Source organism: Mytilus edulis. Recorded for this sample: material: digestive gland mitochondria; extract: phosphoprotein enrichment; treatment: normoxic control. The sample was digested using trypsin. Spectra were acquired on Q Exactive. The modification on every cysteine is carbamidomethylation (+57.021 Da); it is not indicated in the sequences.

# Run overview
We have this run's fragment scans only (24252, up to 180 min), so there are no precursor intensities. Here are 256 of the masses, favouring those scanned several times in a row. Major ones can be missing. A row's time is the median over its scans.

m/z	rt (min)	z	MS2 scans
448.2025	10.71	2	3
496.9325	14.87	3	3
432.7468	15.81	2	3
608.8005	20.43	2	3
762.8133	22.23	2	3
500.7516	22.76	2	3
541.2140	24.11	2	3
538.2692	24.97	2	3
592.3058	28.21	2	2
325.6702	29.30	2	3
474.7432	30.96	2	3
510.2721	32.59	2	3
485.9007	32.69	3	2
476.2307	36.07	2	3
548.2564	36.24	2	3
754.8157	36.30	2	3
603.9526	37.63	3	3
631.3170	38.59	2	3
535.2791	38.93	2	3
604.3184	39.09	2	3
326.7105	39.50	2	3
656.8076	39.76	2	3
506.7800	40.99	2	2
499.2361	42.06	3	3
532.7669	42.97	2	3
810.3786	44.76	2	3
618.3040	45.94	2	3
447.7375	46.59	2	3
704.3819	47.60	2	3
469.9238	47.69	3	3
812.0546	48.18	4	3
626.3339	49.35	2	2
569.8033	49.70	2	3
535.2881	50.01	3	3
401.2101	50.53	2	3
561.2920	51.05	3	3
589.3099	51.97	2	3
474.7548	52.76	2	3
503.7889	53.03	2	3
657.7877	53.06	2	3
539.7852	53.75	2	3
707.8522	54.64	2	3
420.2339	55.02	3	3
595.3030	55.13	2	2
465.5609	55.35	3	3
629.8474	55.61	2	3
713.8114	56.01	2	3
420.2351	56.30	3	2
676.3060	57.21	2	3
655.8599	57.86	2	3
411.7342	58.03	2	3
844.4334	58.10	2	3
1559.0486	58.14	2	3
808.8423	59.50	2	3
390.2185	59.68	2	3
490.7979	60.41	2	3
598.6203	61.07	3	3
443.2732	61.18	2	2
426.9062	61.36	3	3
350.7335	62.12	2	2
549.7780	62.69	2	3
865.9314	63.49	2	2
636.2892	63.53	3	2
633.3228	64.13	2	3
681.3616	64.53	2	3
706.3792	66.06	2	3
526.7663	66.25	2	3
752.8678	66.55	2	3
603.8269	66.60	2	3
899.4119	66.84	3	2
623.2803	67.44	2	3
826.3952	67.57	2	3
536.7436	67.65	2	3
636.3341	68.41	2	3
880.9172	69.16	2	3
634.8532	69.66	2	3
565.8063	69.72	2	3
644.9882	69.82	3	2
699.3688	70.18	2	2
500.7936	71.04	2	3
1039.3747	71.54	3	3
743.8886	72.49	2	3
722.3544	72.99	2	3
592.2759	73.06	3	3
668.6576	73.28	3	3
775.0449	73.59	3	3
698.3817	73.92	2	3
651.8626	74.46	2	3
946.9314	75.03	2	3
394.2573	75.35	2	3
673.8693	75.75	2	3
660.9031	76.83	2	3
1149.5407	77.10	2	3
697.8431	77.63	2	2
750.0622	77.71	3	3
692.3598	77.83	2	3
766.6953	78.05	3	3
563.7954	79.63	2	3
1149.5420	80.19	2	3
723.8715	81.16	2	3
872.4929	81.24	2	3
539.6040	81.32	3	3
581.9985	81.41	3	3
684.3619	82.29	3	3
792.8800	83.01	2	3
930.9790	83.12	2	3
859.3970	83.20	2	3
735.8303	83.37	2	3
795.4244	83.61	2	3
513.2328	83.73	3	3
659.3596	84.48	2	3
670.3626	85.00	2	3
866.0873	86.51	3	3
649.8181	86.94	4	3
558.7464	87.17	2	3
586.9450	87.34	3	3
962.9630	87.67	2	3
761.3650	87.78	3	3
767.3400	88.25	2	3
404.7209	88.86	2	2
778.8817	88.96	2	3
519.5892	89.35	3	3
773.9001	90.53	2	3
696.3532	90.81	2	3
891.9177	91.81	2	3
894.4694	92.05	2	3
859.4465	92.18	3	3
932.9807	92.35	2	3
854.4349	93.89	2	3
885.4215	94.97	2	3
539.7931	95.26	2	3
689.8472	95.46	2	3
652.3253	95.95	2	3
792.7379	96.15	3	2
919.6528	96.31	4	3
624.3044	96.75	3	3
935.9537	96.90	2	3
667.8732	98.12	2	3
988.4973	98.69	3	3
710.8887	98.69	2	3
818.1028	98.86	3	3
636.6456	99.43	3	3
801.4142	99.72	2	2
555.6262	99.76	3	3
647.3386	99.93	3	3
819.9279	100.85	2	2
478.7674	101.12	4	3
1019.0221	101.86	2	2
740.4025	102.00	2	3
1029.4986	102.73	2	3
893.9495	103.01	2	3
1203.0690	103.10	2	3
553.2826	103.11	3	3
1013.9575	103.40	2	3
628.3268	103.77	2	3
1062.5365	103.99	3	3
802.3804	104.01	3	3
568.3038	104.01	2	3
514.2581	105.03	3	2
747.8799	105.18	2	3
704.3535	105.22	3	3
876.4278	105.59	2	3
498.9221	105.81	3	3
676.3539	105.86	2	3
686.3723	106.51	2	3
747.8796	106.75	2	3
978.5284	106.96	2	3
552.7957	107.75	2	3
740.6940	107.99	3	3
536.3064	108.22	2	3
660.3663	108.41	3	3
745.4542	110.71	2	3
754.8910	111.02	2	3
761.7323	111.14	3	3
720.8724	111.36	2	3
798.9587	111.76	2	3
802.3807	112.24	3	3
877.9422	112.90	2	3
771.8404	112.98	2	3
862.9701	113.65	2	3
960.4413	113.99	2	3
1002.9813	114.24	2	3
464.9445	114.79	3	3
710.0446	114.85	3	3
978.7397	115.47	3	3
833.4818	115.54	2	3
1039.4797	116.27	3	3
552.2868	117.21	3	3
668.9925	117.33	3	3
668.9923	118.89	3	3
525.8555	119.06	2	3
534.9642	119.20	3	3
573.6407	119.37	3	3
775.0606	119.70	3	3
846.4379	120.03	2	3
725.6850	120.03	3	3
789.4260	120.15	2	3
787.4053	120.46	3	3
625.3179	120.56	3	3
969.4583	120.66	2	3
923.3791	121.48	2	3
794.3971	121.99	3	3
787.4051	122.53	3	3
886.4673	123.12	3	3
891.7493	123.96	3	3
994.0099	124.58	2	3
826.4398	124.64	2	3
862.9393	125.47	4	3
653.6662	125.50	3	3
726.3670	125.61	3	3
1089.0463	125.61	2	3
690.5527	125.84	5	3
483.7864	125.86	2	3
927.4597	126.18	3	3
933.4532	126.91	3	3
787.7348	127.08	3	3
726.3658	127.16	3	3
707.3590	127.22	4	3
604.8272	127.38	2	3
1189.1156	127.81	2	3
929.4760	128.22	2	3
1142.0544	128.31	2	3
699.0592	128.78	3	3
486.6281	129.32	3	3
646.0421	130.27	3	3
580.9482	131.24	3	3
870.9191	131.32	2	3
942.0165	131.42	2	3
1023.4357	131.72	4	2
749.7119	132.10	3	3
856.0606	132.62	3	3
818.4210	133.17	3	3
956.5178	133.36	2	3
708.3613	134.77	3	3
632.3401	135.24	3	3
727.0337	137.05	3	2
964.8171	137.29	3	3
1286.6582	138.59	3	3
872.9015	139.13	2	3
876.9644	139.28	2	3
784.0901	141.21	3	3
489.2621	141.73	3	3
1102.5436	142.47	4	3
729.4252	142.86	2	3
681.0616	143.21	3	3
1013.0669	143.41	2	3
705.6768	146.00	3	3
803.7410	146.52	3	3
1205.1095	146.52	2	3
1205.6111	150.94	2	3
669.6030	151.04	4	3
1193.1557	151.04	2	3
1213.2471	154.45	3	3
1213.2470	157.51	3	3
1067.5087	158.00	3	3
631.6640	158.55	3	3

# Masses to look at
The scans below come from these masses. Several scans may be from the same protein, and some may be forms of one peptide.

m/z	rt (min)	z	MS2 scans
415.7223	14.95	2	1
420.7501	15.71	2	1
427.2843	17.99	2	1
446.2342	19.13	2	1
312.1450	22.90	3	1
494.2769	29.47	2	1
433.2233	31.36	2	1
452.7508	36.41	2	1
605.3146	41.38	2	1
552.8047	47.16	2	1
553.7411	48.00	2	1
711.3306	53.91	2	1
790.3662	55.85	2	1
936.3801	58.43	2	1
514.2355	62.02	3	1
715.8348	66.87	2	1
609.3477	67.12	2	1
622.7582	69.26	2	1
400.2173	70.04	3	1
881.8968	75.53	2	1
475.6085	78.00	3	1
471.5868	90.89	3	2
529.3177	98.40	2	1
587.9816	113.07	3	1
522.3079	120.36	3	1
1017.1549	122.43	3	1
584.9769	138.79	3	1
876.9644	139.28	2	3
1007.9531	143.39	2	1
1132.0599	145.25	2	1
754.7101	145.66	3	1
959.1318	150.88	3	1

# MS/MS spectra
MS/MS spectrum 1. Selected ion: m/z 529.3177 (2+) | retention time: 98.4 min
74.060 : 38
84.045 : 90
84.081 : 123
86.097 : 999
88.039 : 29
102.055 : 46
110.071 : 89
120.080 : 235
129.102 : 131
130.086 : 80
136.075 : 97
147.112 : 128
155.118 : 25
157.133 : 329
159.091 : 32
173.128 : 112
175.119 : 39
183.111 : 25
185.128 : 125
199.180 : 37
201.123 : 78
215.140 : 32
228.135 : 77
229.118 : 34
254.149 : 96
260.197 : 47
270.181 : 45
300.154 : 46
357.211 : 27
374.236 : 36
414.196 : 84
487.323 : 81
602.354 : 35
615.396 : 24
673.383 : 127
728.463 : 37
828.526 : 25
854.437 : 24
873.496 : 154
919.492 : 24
Proposed sequence: ALSLADLNIK - 0.99
Fragment matches: 84.081 immonium K-NH3, 86.097 immonium L/I, 88.039 immonium D, 129.102 y1-H2O, 130.086 y1-NH3, 147.112 y1, 157.133 a2, 173.128 LS-CO internal, 183.111 LS-H2O internal, 185.128 b2, 201.123 LS internal, 228.135 LN internal, 229.118 DL internal, 254.149 b3-H2O, 260.197 y2, 300.154 LAD internal, 357.211 y3-NH3, 374.236 y3, 414.196 ADLN internal, 487.323 y4, 602.354 y5, 673.383 y6, 873.496 y8

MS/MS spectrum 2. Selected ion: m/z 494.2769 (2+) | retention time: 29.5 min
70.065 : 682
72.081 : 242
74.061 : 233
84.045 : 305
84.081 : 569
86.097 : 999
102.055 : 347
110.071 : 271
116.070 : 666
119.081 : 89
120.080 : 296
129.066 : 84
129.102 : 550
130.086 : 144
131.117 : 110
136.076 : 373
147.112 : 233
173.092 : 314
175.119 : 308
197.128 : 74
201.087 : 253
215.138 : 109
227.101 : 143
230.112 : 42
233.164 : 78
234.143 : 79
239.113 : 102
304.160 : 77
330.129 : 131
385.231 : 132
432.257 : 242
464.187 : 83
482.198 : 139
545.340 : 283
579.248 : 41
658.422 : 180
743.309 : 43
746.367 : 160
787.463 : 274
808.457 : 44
Proposed sequence: AEELLKER - 0.99
Fragment matches: 84.045 immonium E-H2O, 84.081 immonium K-NH3, 86.097 immonium L/I, 102.055 immonium E, 173.092 a2, 175.119 y1, 201.087 b2, 304.160 y2, 330.129 b3, 385.231 y6-H2O++, 432.257 y3, 545.340 y4, 658.422 y5, 787.463 y6

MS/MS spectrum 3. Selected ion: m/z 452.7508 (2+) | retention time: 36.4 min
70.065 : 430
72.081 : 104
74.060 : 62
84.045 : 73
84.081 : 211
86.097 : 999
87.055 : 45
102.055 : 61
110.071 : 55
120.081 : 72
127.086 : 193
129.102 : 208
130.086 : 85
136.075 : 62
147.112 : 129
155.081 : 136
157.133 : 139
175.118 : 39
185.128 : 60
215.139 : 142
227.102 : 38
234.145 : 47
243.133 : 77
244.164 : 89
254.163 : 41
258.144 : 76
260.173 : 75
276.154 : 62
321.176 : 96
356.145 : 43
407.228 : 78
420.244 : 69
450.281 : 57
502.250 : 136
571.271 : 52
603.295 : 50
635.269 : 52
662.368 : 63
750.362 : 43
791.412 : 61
Proposed sequence: IEEIVSSK - 0.99
Fragment matches: 72.081 immonium V, 84.045 immonium E-H2O, 84.081 immonium K-NH3, 86.097 immonium L/I, 102.055 immonium E, 129.102 y1-H2O, 130.086 y1-NH3, 147.112 y1, 215.139 a2, 234.145 y2, 243.133 b2, 321.176 y3, 420.244 y4, 662.368 y6, 791.412 y7

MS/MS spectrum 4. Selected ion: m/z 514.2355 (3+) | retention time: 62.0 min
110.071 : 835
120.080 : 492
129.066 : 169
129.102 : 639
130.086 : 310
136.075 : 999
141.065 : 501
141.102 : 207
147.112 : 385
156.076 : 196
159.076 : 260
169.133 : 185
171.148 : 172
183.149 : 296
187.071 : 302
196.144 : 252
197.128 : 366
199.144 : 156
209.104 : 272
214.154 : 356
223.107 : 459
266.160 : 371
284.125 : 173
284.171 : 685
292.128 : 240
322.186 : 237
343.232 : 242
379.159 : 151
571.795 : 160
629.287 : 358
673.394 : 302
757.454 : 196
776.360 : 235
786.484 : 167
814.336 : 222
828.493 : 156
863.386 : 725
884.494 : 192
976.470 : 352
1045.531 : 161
Proposed sequence: ADSYQISFSEEHK - 0.99
Fragment matches: 110.071 immonium H, 120.080 immonium F, 129.102 y1-H2O, 130.086 y1-NH3, 136.075 immonium Y, 147.112 y1, 159.076 a2, 187.071 b2, 266.160 y2-H2O, 284.171 y2, 292.128 YQ internal, 379.159 SYQ internal, 629.287 y5, 776.360 y6, 863.386 y7, 976.470 y8

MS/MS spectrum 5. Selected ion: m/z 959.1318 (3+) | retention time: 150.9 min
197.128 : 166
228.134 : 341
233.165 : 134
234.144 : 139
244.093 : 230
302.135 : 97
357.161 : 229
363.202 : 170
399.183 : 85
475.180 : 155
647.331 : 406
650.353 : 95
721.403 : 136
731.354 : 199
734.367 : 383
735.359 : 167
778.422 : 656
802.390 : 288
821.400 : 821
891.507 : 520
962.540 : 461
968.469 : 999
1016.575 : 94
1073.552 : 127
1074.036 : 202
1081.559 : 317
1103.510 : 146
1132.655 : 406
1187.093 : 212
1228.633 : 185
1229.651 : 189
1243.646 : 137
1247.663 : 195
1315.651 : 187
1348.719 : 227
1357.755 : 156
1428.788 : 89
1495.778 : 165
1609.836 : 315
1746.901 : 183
Proposed sequence: SDVPVCFLNALNETSFLFSSGNEISK - 0.90
Fragment matches: 234.144 y2, 302.135 b3, 357.161 PVC internal, 399.183 b4, 647.331 y6, 731.354 PVCFLN internal, 734.367 y7, 821.400 y8, 968.469 y9, 1081.559 y10, 1103.510 b10, 1228.633 y11, 1315.651 y12

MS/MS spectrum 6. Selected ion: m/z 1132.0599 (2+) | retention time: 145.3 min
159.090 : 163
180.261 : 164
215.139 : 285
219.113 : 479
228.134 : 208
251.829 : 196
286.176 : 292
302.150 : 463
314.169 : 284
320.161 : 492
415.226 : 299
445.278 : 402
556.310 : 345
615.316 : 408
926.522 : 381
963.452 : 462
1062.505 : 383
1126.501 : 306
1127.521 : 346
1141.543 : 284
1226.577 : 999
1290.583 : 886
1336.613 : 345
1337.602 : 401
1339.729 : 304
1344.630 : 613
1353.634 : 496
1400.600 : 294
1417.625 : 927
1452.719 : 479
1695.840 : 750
Proposed sequence: FATLAELVQYYM(+15.99)ENQGQLK via the M+1 peak - 0.90
Fragment matches: 219.113 b2, 286.176 ATL internal, 302.150 b3-H2O, 314.169 LAE internal, 320.161 b3, 415.226 b4-H2O, 445.278 y4, 556.310 y5-NH3, 615.316 b6-H2O, 963.452 y8, 1126.501 y9, 1353.634 y11-CH4SO, 1400.600 y11-NH3, 1417.625 y11

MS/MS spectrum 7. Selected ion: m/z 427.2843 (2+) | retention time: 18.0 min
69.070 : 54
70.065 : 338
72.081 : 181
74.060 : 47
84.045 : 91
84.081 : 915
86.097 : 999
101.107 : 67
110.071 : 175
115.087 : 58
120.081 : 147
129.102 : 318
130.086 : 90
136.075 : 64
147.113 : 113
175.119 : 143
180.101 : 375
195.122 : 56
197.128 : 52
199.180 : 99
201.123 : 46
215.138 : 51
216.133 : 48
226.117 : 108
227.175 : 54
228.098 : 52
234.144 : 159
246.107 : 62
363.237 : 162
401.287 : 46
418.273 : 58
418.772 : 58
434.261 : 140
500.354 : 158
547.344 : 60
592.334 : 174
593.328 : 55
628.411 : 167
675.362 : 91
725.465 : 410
Proposed sequence: KPQVILR - 0.99
Fragment matches: 70.065 immonium P, 72.081 immonium V, 84.045 immonium Q-NH3, 84.081 immonium K-NH3, 86.097 immonium L/I, 101.107 a1, 175.119 y1, 199.180 IL-CO internal, 226.117 PQ internal, 227.175 IL internal, 363.237 y6++, 401.287 y3, 418.772 p-NH3++, 500.354 y4, 628.411 y5, 725.465 y6

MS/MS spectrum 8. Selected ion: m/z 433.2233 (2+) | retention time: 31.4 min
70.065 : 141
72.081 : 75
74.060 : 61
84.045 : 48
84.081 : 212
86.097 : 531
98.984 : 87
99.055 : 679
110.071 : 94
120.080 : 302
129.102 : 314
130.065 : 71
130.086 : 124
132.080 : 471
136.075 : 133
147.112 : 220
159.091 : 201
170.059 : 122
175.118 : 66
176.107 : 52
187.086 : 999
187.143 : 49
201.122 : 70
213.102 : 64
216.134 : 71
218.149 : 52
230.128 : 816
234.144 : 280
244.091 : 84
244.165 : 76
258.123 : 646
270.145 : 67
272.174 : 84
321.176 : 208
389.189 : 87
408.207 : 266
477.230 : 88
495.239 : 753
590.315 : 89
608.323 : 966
Proposed sequence: AWISSSSK - 0.99
Fragment matches: 84.081 immonium K-NH3, 86.097 immonium L/I, 129.102 y1-H2O, 130.086 y1-NH3, 147.112 y1, 159.091 immonium W, 201.122 IS internal, 216.134 y2-H2O, 230.128 a2, 234.144 y2, 258.123 b2, 321.176 y3, 389.189 y7-NH3++, 408.207 y4, 477.230 y5-H2O, 495.239 y5, 590.315 y6-H2O, 608.323 y6

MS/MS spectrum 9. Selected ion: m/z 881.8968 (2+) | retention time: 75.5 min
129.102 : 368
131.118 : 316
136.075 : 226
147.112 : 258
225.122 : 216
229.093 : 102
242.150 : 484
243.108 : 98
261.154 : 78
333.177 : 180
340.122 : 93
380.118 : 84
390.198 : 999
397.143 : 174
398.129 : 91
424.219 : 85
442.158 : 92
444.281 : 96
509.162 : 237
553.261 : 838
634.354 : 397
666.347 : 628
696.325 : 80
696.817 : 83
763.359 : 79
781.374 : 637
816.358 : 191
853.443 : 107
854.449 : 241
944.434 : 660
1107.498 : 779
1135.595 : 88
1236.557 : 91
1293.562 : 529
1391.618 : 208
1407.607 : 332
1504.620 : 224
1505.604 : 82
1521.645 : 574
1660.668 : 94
Proposed sequence: IQNNGEYYDLYGGEK - 0.99
Fragment matches: 129.102 y1-H2O, 136.075 immonium Y, 147.112 y1, 225.122 b2-NH3, 229.093 NN internal, 242.150 b2, 243.108 QN internal, 333.177 y3, 390.198 y4, 442.158 YYD internal, 553.261 y5, 666.347 y6, 763.359 y7-H2O, 781.374 y7, 816.358 y14-H2O++, 944.434 y8, 1107.498 y9, 1293.562 y11, 1407.607 y12, 1504.620 y13-NH3, 1521.645 y13

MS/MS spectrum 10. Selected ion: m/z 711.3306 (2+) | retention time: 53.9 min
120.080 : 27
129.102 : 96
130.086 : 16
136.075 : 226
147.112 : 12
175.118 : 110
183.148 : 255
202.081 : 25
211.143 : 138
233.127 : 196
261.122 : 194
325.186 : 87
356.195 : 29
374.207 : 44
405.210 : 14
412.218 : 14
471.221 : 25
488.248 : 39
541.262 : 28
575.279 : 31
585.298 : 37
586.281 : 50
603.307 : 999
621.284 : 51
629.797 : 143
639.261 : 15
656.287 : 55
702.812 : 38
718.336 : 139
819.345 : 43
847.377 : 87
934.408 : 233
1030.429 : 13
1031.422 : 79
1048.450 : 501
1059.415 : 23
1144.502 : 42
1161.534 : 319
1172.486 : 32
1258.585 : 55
Proposed sequence: YPLNSEDPTTER - 0.99
Fragment matches: 136.075 immonium Y, 175.118 y1, 183.148 PL-CO internal, 202.081 NS internal, 211.143 PL internal, 233.127 a2, 261.122 b2, 325.186 PLN internal, 356.195 b3-H2O, 374.207 b3, 405.210 y3, 412.218 PLNS internal, 471.221 b4-NH3, 488.248 b4, 541.262 PLNSE internal, 575.279 b5, 585.298 y5-H2O, 586.281 y5-NH3, 603.307 y5, 621.284 y11-NH3++, 629.797 y11++, 656.287 PLNSED internal, 702.812 p-NH3++, 718.336 y6, 819.345 b7, 847.377 y7, 934.408 y8, 1031.422 y9-NH3, 1048.450 y9, 1144.502 y10-NH3, 1161.534 y10, 1258.585 y11

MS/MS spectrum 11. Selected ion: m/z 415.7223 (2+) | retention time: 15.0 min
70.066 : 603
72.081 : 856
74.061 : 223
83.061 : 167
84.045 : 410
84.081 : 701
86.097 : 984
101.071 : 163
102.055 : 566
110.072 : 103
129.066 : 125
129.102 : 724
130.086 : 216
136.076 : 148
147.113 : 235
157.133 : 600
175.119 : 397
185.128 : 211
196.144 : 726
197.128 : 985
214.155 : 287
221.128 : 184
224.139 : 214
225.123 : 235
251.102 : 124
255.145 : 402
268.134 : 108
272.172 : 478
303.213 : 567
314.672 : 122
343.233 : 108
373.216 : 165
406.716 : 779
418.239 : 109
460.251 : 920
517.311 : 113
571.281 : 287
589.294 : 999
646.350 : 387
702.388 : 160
Proposed sequence: QLESTPR - 0.99
Fragment matches: 70.066 immonium P, 74.061 immonium T, 84.045 immonium E-H2O, 86.097 immonium L/I, 101.071 a1, 102.055 immonium E, 175.119 y1, 214.155 a2, 224.139 b2-H2O, 225.123 b2-NH3, 255.145 y2-NH3, 272.172 y2, 373.216 y3, 406.716 p-H2O++, 460.251 y4, 571.281 y5-H2O, 589.294 y5

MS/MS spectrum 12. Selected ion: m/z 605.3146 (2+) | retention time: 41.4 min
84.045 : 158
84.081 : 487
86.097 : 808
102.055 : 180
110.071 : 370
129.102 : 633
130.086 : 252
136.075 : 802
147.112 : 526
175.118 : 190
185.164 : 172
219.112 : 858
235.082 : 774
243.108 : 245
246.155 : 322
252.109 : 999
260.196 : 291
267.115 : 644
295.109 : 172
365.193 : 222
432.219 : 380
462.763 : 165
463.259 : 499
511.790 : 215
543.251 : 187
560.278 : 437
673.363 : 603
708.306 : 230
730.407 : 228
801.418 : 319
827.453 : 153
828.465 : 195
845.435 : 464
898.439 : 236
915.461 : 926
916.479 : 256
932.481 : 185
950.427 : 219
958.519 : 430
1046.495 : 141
Proposed sequence: NHIDGNGIEIK - 0.99
Fragment matches: 84.045 immonium E-H2O, 84.081 immonium K-NH3, 86.097 immonium L/I, 102.055 immonium E, 110.071 immonium H, 129.102 y1-H2O, 130.086 y1-NH3, 147.112 y1, 235.082 b2-NH3, 252.109 b2, 260.196 y2, 365.193 b3, 708.306 b7, 730.407 y7, 845.435 y8, 950.427 b9, 958.519 y9, 1046.495 b10-NH3
Apparently also in the isolation window: YMNQLQGEAR (2+), giving 175.118 y1, 246.155 y2, 295.109 b2, 432.219 y4, 560.278 y5, 673.363 y6, 801.418 y7, 915.461 y8

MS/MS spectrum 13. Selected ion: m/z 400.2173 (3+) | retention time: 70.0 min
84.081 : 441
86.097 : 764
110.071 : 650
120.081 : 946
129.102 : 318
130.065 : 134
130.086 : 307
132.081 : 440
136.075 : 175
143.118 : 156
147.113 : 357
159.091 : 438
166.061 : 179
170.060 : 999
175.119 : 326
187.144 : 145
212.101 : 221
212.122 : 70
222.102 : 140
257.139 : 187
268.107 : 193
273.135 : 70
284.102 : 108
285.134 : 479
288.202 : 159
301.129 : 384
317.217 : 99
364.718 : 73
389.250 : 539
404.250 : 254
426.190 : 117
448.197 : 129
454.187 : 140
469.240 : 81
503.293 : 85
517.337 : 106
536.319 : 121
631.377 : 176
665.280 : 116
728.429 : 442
Proposed sequence: WFHPNISGIK - 0.99
Fragment matches: 84.081 immonium K-NH3, 86.097 immonium L/I, 110.071 immonium H, 120.081 immonium F, 129.102 y1-H2O, 130.086 y1-NH3, 147.113 y1, 159.091 immonium W, 212.101 PN internal, 257.139 FH-CO internal, 285.134 FH internal, 317.217 y3, 364.718 y7++, 404.250 y4, 469.240 PNISG internal, 517.337 y5, 631.377 y6, 665.280 b5-NH3, 728.429 y7

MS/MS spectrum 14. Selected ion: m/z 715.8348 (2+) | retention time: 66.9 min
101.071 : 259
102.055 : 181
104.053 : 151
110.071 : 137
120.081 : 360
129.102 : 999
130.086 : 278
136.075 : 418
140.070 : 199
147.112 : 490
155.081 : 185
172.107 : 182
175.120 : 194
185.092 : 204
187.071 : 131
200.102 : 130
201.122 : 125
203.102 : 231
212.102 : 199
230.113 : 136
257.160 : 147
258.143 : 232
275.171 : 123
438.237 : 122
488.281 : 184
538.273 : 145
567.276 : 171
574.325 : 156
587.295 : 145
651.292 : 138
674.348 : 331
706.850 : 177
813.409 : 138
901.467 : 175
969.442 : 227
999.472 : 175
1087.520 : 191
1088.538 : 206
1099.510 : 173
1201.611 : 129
Proposed sequence: QAMTGEFVEYQK - 0.99
Fragment matches: 101.071 a1, 102.055 immonium E, 104.053 immonium M, 120.081 immonium F, 129.102 y1-H2O, 130.086 y1-NH3, 136.075 immonium Y, 147.112 y1, 172.107 a2, 200.102 b2, 257.160 y2-H2O, 258.143 y2-NH3, 275.171 y2, 438.237 y3, 567.276 y4, 813.409 y6, 999.472 y8

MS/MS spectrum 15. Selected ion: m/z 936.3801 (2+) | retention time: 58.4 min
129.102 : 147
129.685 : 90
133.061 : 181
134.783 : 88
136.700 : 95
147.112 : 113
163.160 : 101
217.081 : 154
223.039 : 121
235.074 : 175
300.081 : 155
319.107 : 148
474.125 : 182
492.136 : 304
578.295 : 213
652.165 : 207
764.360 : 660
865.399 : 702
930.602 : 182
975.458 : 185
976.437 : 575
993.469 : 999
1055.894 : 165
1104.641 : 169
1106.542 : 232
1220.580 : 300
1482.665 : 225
Proposed sequence: DCDTCNIQTGECSAIK - 0.99
Fragment matches: 129.102 y1-H2O, 147.112 y1, 217.081 DT internal, 319.107 CSA internal, 474.125 b4-H2O, 492.136 b4, 578.295 y5, 652.165 b5, 764.360 y7, 865.399 y8, 975.458 y9-H2O, 976.437 y9-NH3, 993.469 y9, 1106.542 y10, 1220.580 y11

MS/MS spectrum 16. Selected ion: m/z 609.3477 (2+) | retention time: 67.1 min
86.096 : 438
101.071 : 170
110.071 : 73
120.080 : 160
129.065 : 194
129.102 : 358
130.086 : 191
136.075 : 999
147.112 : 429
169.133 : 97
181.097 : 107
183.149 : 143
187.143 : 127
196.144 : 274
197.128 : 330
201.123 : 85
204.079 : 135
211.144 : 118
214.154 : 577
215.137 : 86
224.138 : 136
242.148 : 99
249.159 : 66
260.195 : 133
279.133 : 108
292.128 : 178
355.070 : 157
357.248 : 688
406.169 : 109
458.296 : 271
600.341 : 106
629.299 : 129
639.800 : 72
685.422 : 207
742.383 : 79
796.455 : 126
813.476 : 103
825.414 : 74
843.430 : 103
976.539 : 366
Proposed sequence: QIYQNITPLK - 0.99
Fragment matches: 86.096 immonium L/I, 101.071 a1, 129.102 y1-H2O, 130.086 y1-NH3, 136.075 immonium Y, 147.112 y1, 183.149 PL-CO internal, 187.143 IT-CO internal, 197.128 IT-H2O internal, 211.144 PL internal, 214.154 a2, 215.137 IT internal, 224.138 b2-H2O, 242.148 b2, 260.195 y2, 292.128 YQ internal, 357.248 y3, 406.169 YQN internal, 458.296 y4, 600.341 p-H2O++, 629.299 b5-H2O, 685.422 y6, 742.383 b6-H2O, 796.455 y7-NH3, 813.476 y7, 843.430 b7-H2O, 976.539 y8

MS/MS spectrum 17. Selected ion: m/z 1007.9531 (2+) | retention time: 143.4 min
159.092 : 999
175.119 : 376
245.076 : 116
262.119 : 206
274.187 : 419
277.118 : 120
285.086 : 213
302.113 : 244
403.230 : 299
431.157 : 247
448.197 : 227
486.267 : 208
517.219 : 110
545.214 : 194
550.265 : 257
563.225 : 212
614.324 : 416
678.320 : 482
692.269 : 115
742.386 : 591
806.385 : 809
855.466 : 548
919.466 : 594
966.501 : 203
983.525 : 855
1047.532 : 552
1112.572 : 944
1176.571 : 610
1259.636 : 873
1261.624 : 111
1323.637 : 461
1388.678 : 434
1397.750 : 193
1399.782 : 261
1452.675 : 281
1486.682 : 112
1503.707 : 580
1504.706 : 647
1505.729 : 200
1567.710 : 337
Proposed sequence: GGFWDEFEQLQQM(+15.99)EVR - 0.99
Fragment matches: 159.092 immonium W, 175.119 y1, 245.076 DE internal, 262.119 b3, 274.187 y2, 277.118 EF internal, 302.113 WD internal, 403.230 y3, 431.157 WDE internal, 448.197 b4, 486.267 y4-CH4SO, 545.214 b5-H2O, 550.265 y4, 563.225 b5, 614.324 y5-CH4SO, 678.320 y5, 692.269 b6, 742.386 y6-CH4SO, 806.385 y6, 855.466 y7-CH4SO, 919.466 y7, 983.525 y8-CH4SO, 1047.532 y8, 1112.572 y9-CH4SO, 1176.571 y9, 1259.636 y10-CH4SO, 1323.637 y10, 1388.678 y11-CH4SO, 1452.675 y11, 1503.707 y12-CH4SO, 1504.706 y12-CH4SO 13C, 1567.710 y12

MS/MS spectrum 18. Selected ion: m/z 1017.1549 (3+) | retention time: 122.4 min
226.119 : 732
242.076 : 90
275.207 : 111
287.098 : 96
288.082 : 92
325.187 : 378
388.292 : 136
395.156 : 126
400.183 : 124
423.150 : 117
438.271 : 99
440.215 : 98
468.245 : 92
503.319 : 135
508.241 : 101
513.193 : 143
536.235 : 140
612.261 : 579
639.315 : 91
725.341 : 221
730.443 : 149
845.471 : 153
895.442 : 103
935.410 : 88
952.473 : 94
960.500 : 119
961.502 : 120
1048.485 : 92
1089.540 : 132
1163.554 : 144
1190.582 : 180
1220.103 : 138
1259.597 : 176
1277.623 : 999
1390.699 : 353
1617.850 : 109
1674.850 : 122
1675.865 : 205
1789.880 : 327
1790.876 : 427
Proposed sequence: DGDPQVIGSDYIN(+0.98)GNLISTEDDNLDLKK - 0.98
Fragment matches: 226.119 PQ internal, 275.207 y2, 287.098 N(+0.98)GN internal, 288.082 b3, 325.187 PQV internal, 388.292 y3, 400.183 IN(+0.98)GN internal, 423.150 GSDY internal, 438.271 PQVI internal, 440.215 DPQV internal, 503.319 y4, 513.193 b5, 612.261 b6, 639.315 y11++, 725.341 b7, 730.443 y6, 845.471 y7, 895.442 y16++, 960.500 y8, 961.502 y8 13C, 1089.540 y9, 1190.582 y10, 1259.597 y11-H2O, 1277.623 y11, 1390.699 y12, 1617.850 y14, 1674.850 y15, 1675.865 y15 13C, 1789.880 y16, 1790.876 y16 13C

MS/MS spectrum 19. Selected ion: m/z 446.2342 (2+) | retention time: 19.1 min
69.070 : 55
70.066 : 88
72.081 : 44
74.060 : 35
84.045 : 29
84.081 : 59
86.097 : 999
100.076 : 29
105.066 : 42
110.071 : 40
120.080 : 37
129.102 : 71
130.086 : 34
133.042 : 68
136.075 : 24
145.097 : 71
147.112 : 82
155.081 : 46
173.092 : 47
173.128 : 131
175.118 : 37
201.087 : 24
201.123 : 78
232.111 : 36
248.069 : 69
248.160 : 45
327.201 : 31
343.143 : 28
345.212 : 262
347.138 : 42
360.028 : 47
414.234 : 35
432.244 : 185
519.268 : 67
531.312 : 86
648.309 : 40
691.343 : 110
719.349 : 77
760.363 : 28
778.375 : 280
Proposed sequence: ISCVSPTK - 0.99
Fragment matches: 70.066 immonium P, 72.081 immonium V, 74.060 immonium T, 84.081 immonium K-NH3, 86.097 immonium L/I, 129.102 y1-H2O, 130.086 y1-NH3, 133.042 immonium C(cam), 147.112 y1, 173.128 a2, 201.123 b2, 248.069 SC internal, 248.160 y2, 327.201 y3-H2O, 343.143 b3-H2O, 345.212 y3, 347.138 SCV internal, 414.234 y4-H2O, 432.244 y4, 531.312 y5, 691.343 y6, 760.363 y7-H2O, 778.375 y7

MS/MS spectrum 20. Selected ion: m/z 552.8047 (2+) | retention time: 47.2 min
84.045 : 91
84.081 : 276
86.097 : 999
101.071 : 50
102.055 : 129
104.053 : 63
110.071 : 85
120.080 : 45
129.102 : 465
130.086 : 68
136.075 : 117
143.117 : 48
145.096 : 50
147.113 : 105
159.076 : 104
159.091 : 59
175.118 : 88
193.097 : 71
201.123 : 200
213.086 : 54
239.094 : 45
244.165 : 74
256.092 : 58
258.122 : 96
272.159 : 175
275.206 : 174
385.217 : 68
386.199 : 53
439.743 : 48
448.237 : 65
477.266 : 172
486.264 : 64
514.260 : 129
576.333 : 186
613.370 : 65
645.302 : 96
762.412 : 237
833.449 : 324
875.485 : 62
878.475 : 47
Proposed sequence: TGIAWVSDKK - 0.99
Fragment matches: 84.081 immonium K-NH3, 86.097 immonium L/I, 129.102 y1-H2O, 130.086 y1-NH3, 147.113 y1, 159.076 b2, 159.091 immonium W, 244.165 a3, 258.122 AW internal, 272.159 b3, 275.206 y2, 477.266 y4, 576.333 y5, 762.412 y6, 833.449 y7

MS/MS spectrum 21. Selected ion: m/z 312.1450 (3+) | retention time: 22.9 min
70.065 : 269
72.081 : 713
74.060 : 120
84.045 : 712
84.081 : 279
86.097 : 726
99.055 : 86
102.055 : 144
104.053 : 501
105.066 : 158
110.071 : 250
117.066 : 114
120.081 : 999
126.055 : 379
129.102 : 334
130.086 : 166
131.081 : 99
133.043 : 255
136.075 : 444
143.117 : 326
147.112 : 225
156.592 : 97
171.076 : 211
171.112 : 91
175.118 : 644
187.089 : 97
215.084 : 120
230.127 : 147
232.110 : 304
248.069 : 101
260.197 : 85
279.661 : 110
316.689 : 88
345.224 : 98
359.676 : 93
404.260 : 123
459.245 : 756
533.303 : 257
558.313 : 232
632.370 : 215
Proposed sequence: ESCVFHR - 0.99
Fragment matches: 72.081 immonium V, 84.045 immonium E-H2O, 102.055 a1, 110.071 immonium H, 120.081 immonium F, 133.043 immonium C(cam), 156.592 y2++, 175.118 y1, 230.127 y3++, 279.661 y4++, 359.676 y5++, 459.245 y3, 558.313 y4

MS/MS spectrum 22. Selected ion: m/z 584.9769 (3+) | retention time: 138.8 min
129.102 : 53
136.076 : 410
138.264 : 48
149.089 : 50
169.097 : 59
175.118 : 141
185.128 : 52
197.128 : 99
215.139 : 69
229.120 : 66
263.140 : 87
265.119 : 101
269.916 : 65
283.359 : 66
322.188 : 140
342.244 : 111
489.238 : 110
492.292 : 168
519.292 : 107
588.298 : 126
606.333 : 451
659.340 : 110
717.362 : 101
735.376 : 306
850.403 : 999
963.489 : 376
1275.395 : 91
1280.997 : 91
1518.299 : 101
Proposed sequence: ELTYVAIIDENGIFR - 0.99
Fragment matches: 136.076 immonium Y, 175.118 y1, 185.128 AI internal, 215.139 a2, 229.120 ID internal, 263.140 YV internal, 265.119 TY internal, 322.188 y2, 489.238 b4-H2O, 492.292 y4, 588.298 b5-H2O, 606.333 y5, 659.340 b6-H2O, 717.362 y6-H2O, 735.376 y6, 850.403 y7, 963.489 y8

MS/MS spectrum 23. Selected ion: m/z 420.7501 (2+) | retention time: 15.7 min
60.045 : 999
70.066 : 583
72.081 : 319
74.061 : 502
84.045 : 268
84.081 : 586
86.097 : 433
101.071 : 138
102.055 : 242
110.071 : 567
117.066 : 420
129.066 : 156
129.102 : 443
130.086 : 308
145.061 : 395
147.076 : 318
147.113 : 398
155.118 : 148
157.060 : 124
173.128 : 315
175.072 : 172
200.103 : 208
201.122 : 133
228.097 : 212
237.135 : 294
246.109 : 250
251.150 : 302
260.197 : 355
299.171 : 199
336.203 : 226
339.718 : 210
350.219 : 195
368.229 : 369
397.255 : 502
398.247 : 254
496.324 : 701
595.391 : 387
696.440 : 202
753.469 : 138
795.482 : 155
Proposed sequence: SGTVVHLK - 0.99
Fragment matches: 60.045 a1, 72.081 immonium V, 74.061 immonium T, 84.081 immonium K-NH3, 86.097 immonium L/I, 110.071 immonium H, 117.066 a2, 129.102 y1-H2O, 130.086 y1-NH3, 145.061 b2, 147.113 y1, 173.128 TV-CO internal, 201.122 TV internal, 228.097 b3-H2O, 237.135 VH internal, 246.109 b3, 251.150 HL internal, 260.197 y2, 336.203 VVH internal, 339.718 y6-H2O++, 350.219 VHL internal, 368.229 y7-H2O++, 397.255 y3, 496.324 y4, 595.391 y5, 696.440 y6

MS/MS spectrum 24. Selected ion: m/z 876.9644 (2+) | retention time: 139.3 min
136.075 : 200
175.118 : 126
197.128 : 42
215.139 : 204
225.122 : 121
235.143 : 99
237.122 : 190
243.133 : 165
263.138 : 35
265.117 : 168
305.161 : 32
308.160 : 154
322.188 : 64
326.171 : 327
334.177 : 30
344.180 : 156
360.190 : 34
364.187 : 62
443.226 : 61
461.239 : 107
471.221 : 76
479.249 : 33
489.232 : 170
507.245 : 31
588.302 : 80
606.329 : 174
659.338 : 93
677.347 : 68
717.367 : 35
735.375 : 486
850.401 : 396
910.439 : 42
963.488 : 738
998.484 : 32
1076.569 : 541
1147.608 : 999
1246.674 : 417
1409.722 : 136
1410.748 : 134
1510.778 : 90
Same neutral mass as scan 22, in a different charge state and at about the same time. Recurring here: that scan's y1, y2, y5, y6, y7 and y8.
Proposed sequence: ELTYVAIIDENGIFR - 0.99
Fragment matches: 136.075 immonium Y, 175.118 y1, 215.139 a2, 225.122 b2-H2O, 235.143 YV-CO internal, 237.122 TY-CO internal, 243.133 b2, 263.138 YV internal, 265.117 TY internal, 305.161 y2-NH3, 322.188 y2, 326.171 b3-H2O, 334.177 YVA internal, 344.180 b3, 364.187 TYV internal, 479.249 a4, 489.232 b4-H2O, 507.245 b4, 588.302 b5-H2O, 606.329 y5, 659.338 b6-H2O, 677.347 b6, 717.367 y6-H2O, 735.375 y6, 850.401 y7, 963.488 y8, 1076.569 y9, 1246.674 y11, 1510.778 y13

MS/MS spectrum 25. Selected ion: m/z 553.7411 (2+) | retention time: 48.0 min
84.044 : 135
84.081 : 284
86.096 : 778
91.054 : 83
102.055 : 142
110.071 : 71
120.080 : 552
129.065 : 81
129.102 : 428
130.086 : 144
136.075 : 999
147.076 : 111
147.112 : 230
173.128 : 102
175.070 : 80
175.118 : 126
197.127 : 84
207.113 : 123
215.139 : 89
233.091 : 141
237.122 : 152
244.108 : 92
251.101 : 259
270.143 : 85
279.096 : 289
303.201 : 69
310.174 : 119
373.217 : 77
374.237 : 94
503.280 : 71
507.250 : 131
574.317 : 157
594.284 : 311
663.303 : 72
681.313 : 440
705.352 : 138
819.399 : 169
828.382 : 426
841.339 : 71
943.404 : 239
Proposed sequence: YDFSSGTSSR - 0.99
Fragment matches: 120.080 immonium F, 136.075 immonium Y, 147.076 SS-CO internal, 175.070 SS internal, 175.118 y1, 251.101 a2, 279.096 b2, 507.250 y5, 594.284 y6, 663.303 y7-H2O, 681.313 y7, 828.382 y8, 943.404 y9

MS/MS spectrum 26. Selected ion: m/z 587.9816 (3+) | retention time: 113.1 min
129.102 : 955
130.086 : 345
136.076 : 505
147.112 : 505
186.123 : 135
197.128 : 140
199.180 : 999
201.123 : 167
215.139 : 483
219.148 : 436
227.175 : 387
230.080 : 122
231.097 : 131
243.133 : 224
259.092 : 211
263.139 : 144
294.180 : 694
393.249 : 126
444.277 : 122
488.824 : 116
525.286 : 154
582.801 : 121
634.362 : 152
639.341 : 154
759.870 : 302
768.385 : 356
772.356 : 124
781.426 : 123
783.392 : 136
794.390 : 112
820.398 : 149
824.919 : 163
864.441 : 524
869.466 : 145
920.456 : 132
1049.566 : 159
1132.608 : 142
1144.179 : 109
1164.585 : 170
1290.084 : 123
Proposed sequence: LLEELDGKDLNEVFK - 0.99
Fragment matches: 129.102 y1-H2O, 130.086 y1-NH3, 147.112 y1, 186.123 GK internal, 197.128 y3++, 199.180 a2, 215.139 LE-CO internal, 227.175 b2, 231.097 EE-CO internal, 243.133 LE internal, 259.092 EE internal, 294.180 y2, 393.249 y3, 525.286 y9++, 582.801 y10++, 639.341 y11++, 759.870 y13-NH3++, 768.385 y13++, 824.919 y14++, 864.441 y7, 1049.566 y9, 1164.585 y10

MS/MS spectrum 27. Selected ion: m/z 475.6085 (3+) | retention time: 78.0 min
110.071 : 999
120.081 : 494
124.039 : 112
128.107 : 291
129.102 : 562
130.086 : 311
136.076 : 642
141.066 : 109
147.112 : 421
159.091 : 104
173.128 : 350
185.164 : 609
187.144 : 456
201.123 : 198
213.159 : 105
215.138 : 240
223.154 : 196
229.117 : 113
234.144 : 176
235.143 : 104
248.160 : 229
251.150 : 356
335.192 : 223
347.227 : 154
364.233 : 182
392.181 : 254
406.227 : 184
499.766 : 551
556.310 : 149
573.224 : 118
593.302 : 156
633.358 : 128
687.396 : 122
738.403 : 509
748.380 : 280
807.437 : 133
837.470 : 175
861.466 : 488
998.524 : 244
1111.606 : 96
Proposed sequence: VTILHLDNIASTK - 0.99
Fragment matches: 110.071 immonium H, 129.102 y1-H2O, 130.086 y1-NH3, 147.112 y1, 173.128 a2, 187.144 TI-CO internal, 201.123 b2, 215.138 TI internal, 223.154 LH-CO internal, 229.117 LD internal, 248.160 y2, 251.150 LH internal, 335.192 y3, 364.233 ILH internal, 406.227 y4, 499.766 y9++, 556.310 y10++, 633.358 y6, 748.380 y7, 861.466 y8, 998.524 y9, 1111.606 y10

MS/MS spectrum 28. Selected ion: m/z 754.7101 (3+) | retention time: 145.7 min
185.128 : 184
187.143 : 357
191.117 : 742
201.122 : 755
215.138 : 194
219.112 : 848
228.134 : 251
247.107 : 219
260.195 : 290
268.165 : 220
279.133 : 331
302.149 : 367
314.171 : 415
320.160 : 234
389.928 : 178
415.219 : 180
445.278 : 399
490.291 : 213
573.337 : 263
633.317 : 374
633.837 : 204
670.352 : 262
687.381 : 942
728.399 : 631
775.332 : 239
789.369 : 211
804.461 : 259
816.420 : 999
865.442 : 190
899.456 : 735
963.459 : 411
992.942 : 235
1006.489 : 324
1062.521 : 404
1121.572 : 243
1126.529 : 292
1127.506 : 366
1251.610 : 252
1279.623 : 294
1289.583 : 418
Proposed sequence: FATLAELVQYYM(+15.99)ENQGQLK - 0.99
Fragment matches: 185.128 LA internal, 187.143 TL-CO internal, 191.117 a2, 215.138 TL internal, 219.112 b2, 228.134 VQ internal, 260.195 y2, 302.149 b3-H2O, 314.171 LAE internal, 320.160 b3, 415.219 TLAE internal, 445.278 y4, 573.337 y5, 633.317 b6, 670.352 y6-NH3, 687.381 y6, 728.399 b7-H2O, 816.420 y7, 899.456 y8-CH4SO, 963.459 y8, 1062.521 y9-CH4SO, 1126.529 y9, 1289.583 y10

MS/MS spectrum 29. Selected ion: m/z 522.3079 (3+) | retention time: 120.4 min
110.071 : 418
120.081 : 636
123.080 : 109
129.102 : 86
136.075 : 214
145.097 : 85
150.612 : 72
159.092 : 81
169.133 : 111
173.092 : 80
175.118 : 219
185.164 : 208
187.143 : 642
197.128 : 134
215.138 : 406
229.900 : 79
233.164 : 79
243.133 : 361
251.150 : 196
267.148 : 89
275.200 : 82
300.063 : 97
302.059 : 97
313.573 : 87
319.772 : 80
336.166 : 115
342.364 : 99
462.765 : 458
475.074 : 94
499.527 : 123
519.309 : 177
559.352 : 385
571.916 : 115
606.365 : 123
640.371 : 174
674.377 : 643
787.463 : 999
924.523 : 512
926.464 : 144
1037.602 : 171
Proposed sequence: ATIEILHLDLASLR - 0.99
Fragment matches: 110.071 immonium H, 145.097 a2, 173.092 b2, 175.118 y1, 187.143 TI-CO internal, 197.128 TI-H2O internal, 215.138 TI internal, 243.133 IE internal, 251.150 LH internal, 462.765 y8++, 519.309 y9++, 559.352 y5, 640.371 y11++, 674.377 y6, 787.463 y7, 924.523 y8, 1037.602 y9

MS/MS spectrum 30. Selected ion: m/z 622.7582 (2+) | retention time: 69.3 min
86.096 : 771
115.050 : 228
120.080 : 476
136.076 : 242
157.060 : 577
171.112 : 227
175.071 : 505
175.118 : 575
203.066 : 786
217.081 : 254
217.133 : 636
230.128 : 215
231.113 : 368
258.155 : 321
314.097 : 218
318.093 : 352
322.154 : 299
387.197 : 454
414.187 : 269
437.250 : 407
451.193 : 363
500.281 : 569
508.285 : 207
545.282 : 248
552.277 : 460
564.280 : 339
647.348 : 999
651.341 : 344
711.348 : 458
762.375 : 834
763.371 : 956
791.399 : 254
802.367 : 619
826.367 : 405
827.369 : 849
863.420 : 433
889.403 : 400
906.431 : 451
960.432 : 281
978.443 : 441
Proposed sequence: SDDTDFIEM(+15.99)R - 0.99
Fragment matches: 86.096 immonium L/I, 120.080 immonium F, 175.071 a2, 175.118 y1, 203.066 b2, 258.155 y2-CH4SO, 318.093 b3, 322.154 y2, 387.197 y3-CH4SO, 451.193 y3, 500.281 y4-CH4SO, 564.280 y4, 647.348 y5-CH4SO, 711.348 y5, 762.375 y6-CH4SO, 826.367 y6, 863.420 y7-CH4SO

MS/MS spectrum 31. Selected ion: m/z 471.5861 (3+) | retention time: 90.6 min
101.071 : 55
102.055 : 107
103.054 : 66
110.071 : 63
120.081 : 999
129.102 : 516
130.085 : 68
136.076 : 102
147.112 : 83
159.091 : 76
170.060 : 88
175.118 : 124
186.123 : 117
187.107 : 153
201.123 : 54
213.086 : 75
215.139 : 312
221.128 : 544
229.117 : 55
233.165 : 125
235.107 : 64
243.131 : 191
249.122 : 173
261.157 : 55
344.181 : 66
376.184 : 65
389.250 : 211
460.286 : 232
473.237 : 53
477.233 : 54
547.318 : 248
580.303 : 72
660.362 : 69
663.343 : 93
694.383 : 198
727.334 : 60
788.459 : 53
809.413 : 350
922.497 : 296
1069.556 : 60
Proposed sequence: LETFLDFSAGGKK - 0.99
Fragment matches: 102.055 immonium E, 120.081 immonium F, 129.102 y1-H2O, 130.085 y1-NH3, 147.112 y1, 186.123 GK internal, 201.123 LD-CO internal, 215.139 a2, 221.128 TF-CO internal, 229.117 LD internal, 233.165 FL-CO internal, 235.107 FS internal, 243.131 b2, 249.122 TF internal, 261.157 FL internal, 344.181 b3, 376.184 FLD internal, 389.250 y4, 460.286 y5, 473.237 b4-H2O, 477.233 TFLD internal, 547.318 y6, 694.383 y7, 809.413 y8, 922.497 y9, 1069.556 y10

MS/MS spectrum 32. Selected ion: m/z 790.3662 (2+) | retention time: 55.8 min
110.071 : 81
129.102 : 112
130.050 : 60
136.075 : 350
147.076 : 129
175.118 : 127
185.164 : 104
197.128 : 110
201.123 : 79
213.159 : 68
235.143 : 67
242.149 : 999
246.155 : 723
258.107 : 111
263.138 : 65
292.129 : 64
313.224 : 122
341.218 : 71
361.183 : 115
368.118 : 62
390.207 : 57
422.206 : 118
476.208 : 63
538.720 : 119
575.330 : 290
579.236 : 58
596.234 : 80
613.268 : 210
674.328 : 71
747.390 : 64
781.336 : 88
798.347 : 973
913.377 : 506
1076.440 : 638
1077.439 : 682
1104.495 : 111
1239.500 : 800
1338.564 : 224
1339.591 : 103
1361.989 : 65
Proposed sequence: GALVYYDGQHDDAR - 0.90
Fragment matches: 110.071 immonium H, 136.075 immonium Y, 175.118 y1, 185.164 LV-CO internal, 213.159 LV internal, 235.143 VY-CO internal, 242.149 b3, 246.155 y2, 263.138 VY internal, 313.224 a4, 341.218 b4, 361.183 y3, 368.118 HDD internal, 476.208 y4, 538.720 y9++, 596.234 y5-NH3, 613.268 y5, 798.347 y7, 913.377 y8, 1076.440 y9, 1077.439 y9 13C, 1104.495 b10, 1239.500 y10, 1338.564 y11

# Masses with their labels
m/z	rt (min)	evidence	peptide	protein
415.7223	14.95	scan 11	QLESTPR	Tyrosine-protein phosphatase non-receptor type (A0A8S3PZ24)
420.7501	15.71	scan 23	SGTVVHLK	Tyrosine-protein phosphatase non-receptor type (A0A8S3PZ24)
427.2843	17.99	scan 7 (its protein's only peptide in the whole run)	KPQVILR	Synaptogyrin-3 (A0A8S3T3X9) (rests on one peptide)
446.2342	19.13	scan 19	ISCVSPTK	Uncharacterized protein (A0A8S3UF80)
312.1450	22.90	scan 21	ESCVFHR	protein-serine/threonine phosphatase (A0A8S3SSZ2)
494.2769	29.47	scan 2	AEELLKER	Tyrosine-protein phosphatase non-receptor type (A0A8S3PZ24)
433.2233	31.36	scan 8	AWISSSSK	Uncharacterized protein (A0A8S3UF80)
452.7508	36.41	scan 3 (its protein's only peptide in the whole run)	IEEIVSSK	Fatty acyl-CoA reductase (A0A8S3QUM1) (rests on one peptide)
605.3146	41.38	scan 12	NHIDGNGIEIK	Large ribosomal subunit protein bL19m (A0A8S3QL13)
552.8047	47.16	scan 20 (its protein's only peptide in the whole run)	TGIAWVSDKK	Cell cycle control protein 50A,CDC50 family protein chat-1,ALA-interacting subunit 3,Cell cycle control protein 50B,Cell cycle control protein 50C,ALA-interacting subunit 1 (A0A8S3VNC4) (rests on one peptide)
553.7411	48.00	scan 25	YDFSSGTSSR	Glycerol-3-phosphate dehydrogenase (A0A8S3SQH3)
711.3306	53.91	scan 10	YPLNSEDPTTER	Tyrosine-protein phosphatase non-receptor type (A0A8S3PZ24)
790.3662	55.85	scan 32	GALVYYDGQHDDAR	Glycerol-3-phosphate dehydrogenase (A0A8S3SQH3)
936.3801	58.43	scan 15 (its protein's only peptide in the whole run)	DCDTCNIQTGECSAIK	MEGF10_11 (A0A8S3SE38) (rests on one peptide)
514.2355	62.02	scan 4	ADSYQISFSEEHK	Translocon-associated protein subunit delta (A0A8S3VLV0)
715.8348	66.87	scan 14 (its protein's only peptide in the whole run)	QAMTGEFVEYQK	Serine hydroxymethyltransferase (A0A8S3RQZ8) (rests on one peptide)
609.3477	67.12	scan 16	QIYQNITPLK	Tyrosine-protein phosphatase non-receptor type (A0A8S3PZ24)
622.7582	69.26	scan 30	SDDTDFIEM(+15.99)R	Uncharacterized protein (A0A8S3UF80)
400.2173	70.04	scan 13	WFHPNISGIK	Tyrosine-protein phosphatase non-receptor type (A0A8S3PZ24)
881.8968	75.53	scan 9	IQNNGEYYDLYGGEK	Tyrosine-protein phosphatase non-receptor type (A0A8S3PZ24)
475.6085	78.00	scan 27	VTILHLDNIASTK	Sema domain-containing protein (A0A8S3TZ98)
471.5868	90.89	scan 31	LETFLDFSAGGKK	Uncharacterized protein (A0A8S3UF80)
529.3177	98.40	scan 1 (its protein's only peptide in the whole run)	ALSLADLNIK	BCR1 (A0A8S3RKE4) (rests on one peptide)
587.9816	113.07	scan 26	LLEELDGKDLNEVFK	Coiled-coil domain-containing protein 151-like (A0A8S3PXI5)
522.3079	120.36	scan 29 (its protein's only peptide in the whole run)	ATIEILHLDLASLR	WW domain-containing oxidoreductase (A0A8S3SCK7) (rests on one peptide)
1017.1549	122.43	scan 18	DGDPQVIGSDYIN(+0.98)GNLISTEDDNLDLKK	Tyrosine-protein phosphatase non-receptor type (A0A8S3PZ24)
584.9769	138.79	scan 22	ELTYVAIIDENGIFR	Uncharacterized protein (A0A8S3UF80)
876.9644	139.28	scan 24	ELTYVAIIDENGIFR	Uncharacterized protein (A0A8S3UF80)
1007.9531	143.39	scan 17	GGFWDEFEQLQQM(+15.99)EVR	Tyrosine-protein phosphatase non-receptor type (A0A8S3PZ24)
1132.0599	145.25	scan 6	FATLAELVQYYM(+15.99)ENQGQLK via the M+1 peak	Tyrosine-protein phosphatase non-receptor type (A0A8S3PZ24)
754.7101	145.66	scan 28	FATLAELVQYYM(+15.99)ENQGQLK	Tyrosine-protein phosphatase non-receptor type (A0A8S3PZ24)
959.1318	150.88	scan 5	SDVPVCFLNALNETSFLFSSGNEISK	Uncharacterized protein (A0A8S3UF80)

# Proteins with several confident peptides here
- Scans 2, 6, 9, 10, 11, 13, 16, 17, 18, 23 and 28: 10 peptides of Tyrosine-protein phosphatase non-receptor type (MEDL_4107, A0A8S3PZ24). These scans cover residues 28-45, 78-111, 122-133, 220-227, 297-312, 346-373, 469-475 and 647-656 of its 660 residues.
- Scans 5, 8, 19, 22, 24, 30 and 31: 6 peptides of Uncharacterized protein (MEDL_53270, A0A8S3UF80). These scans cover residues 127-136, 163-178, 195-220, 231-243 and 391-405 of its 458 residues.
- Scans 25 and 32: 2 peptides of Glycerol-3-phosphate dehydrogenase (MEDL_36895, A0A8S3SQH3). These scans cover residues 159-168 and 267-280 of its 595 residues.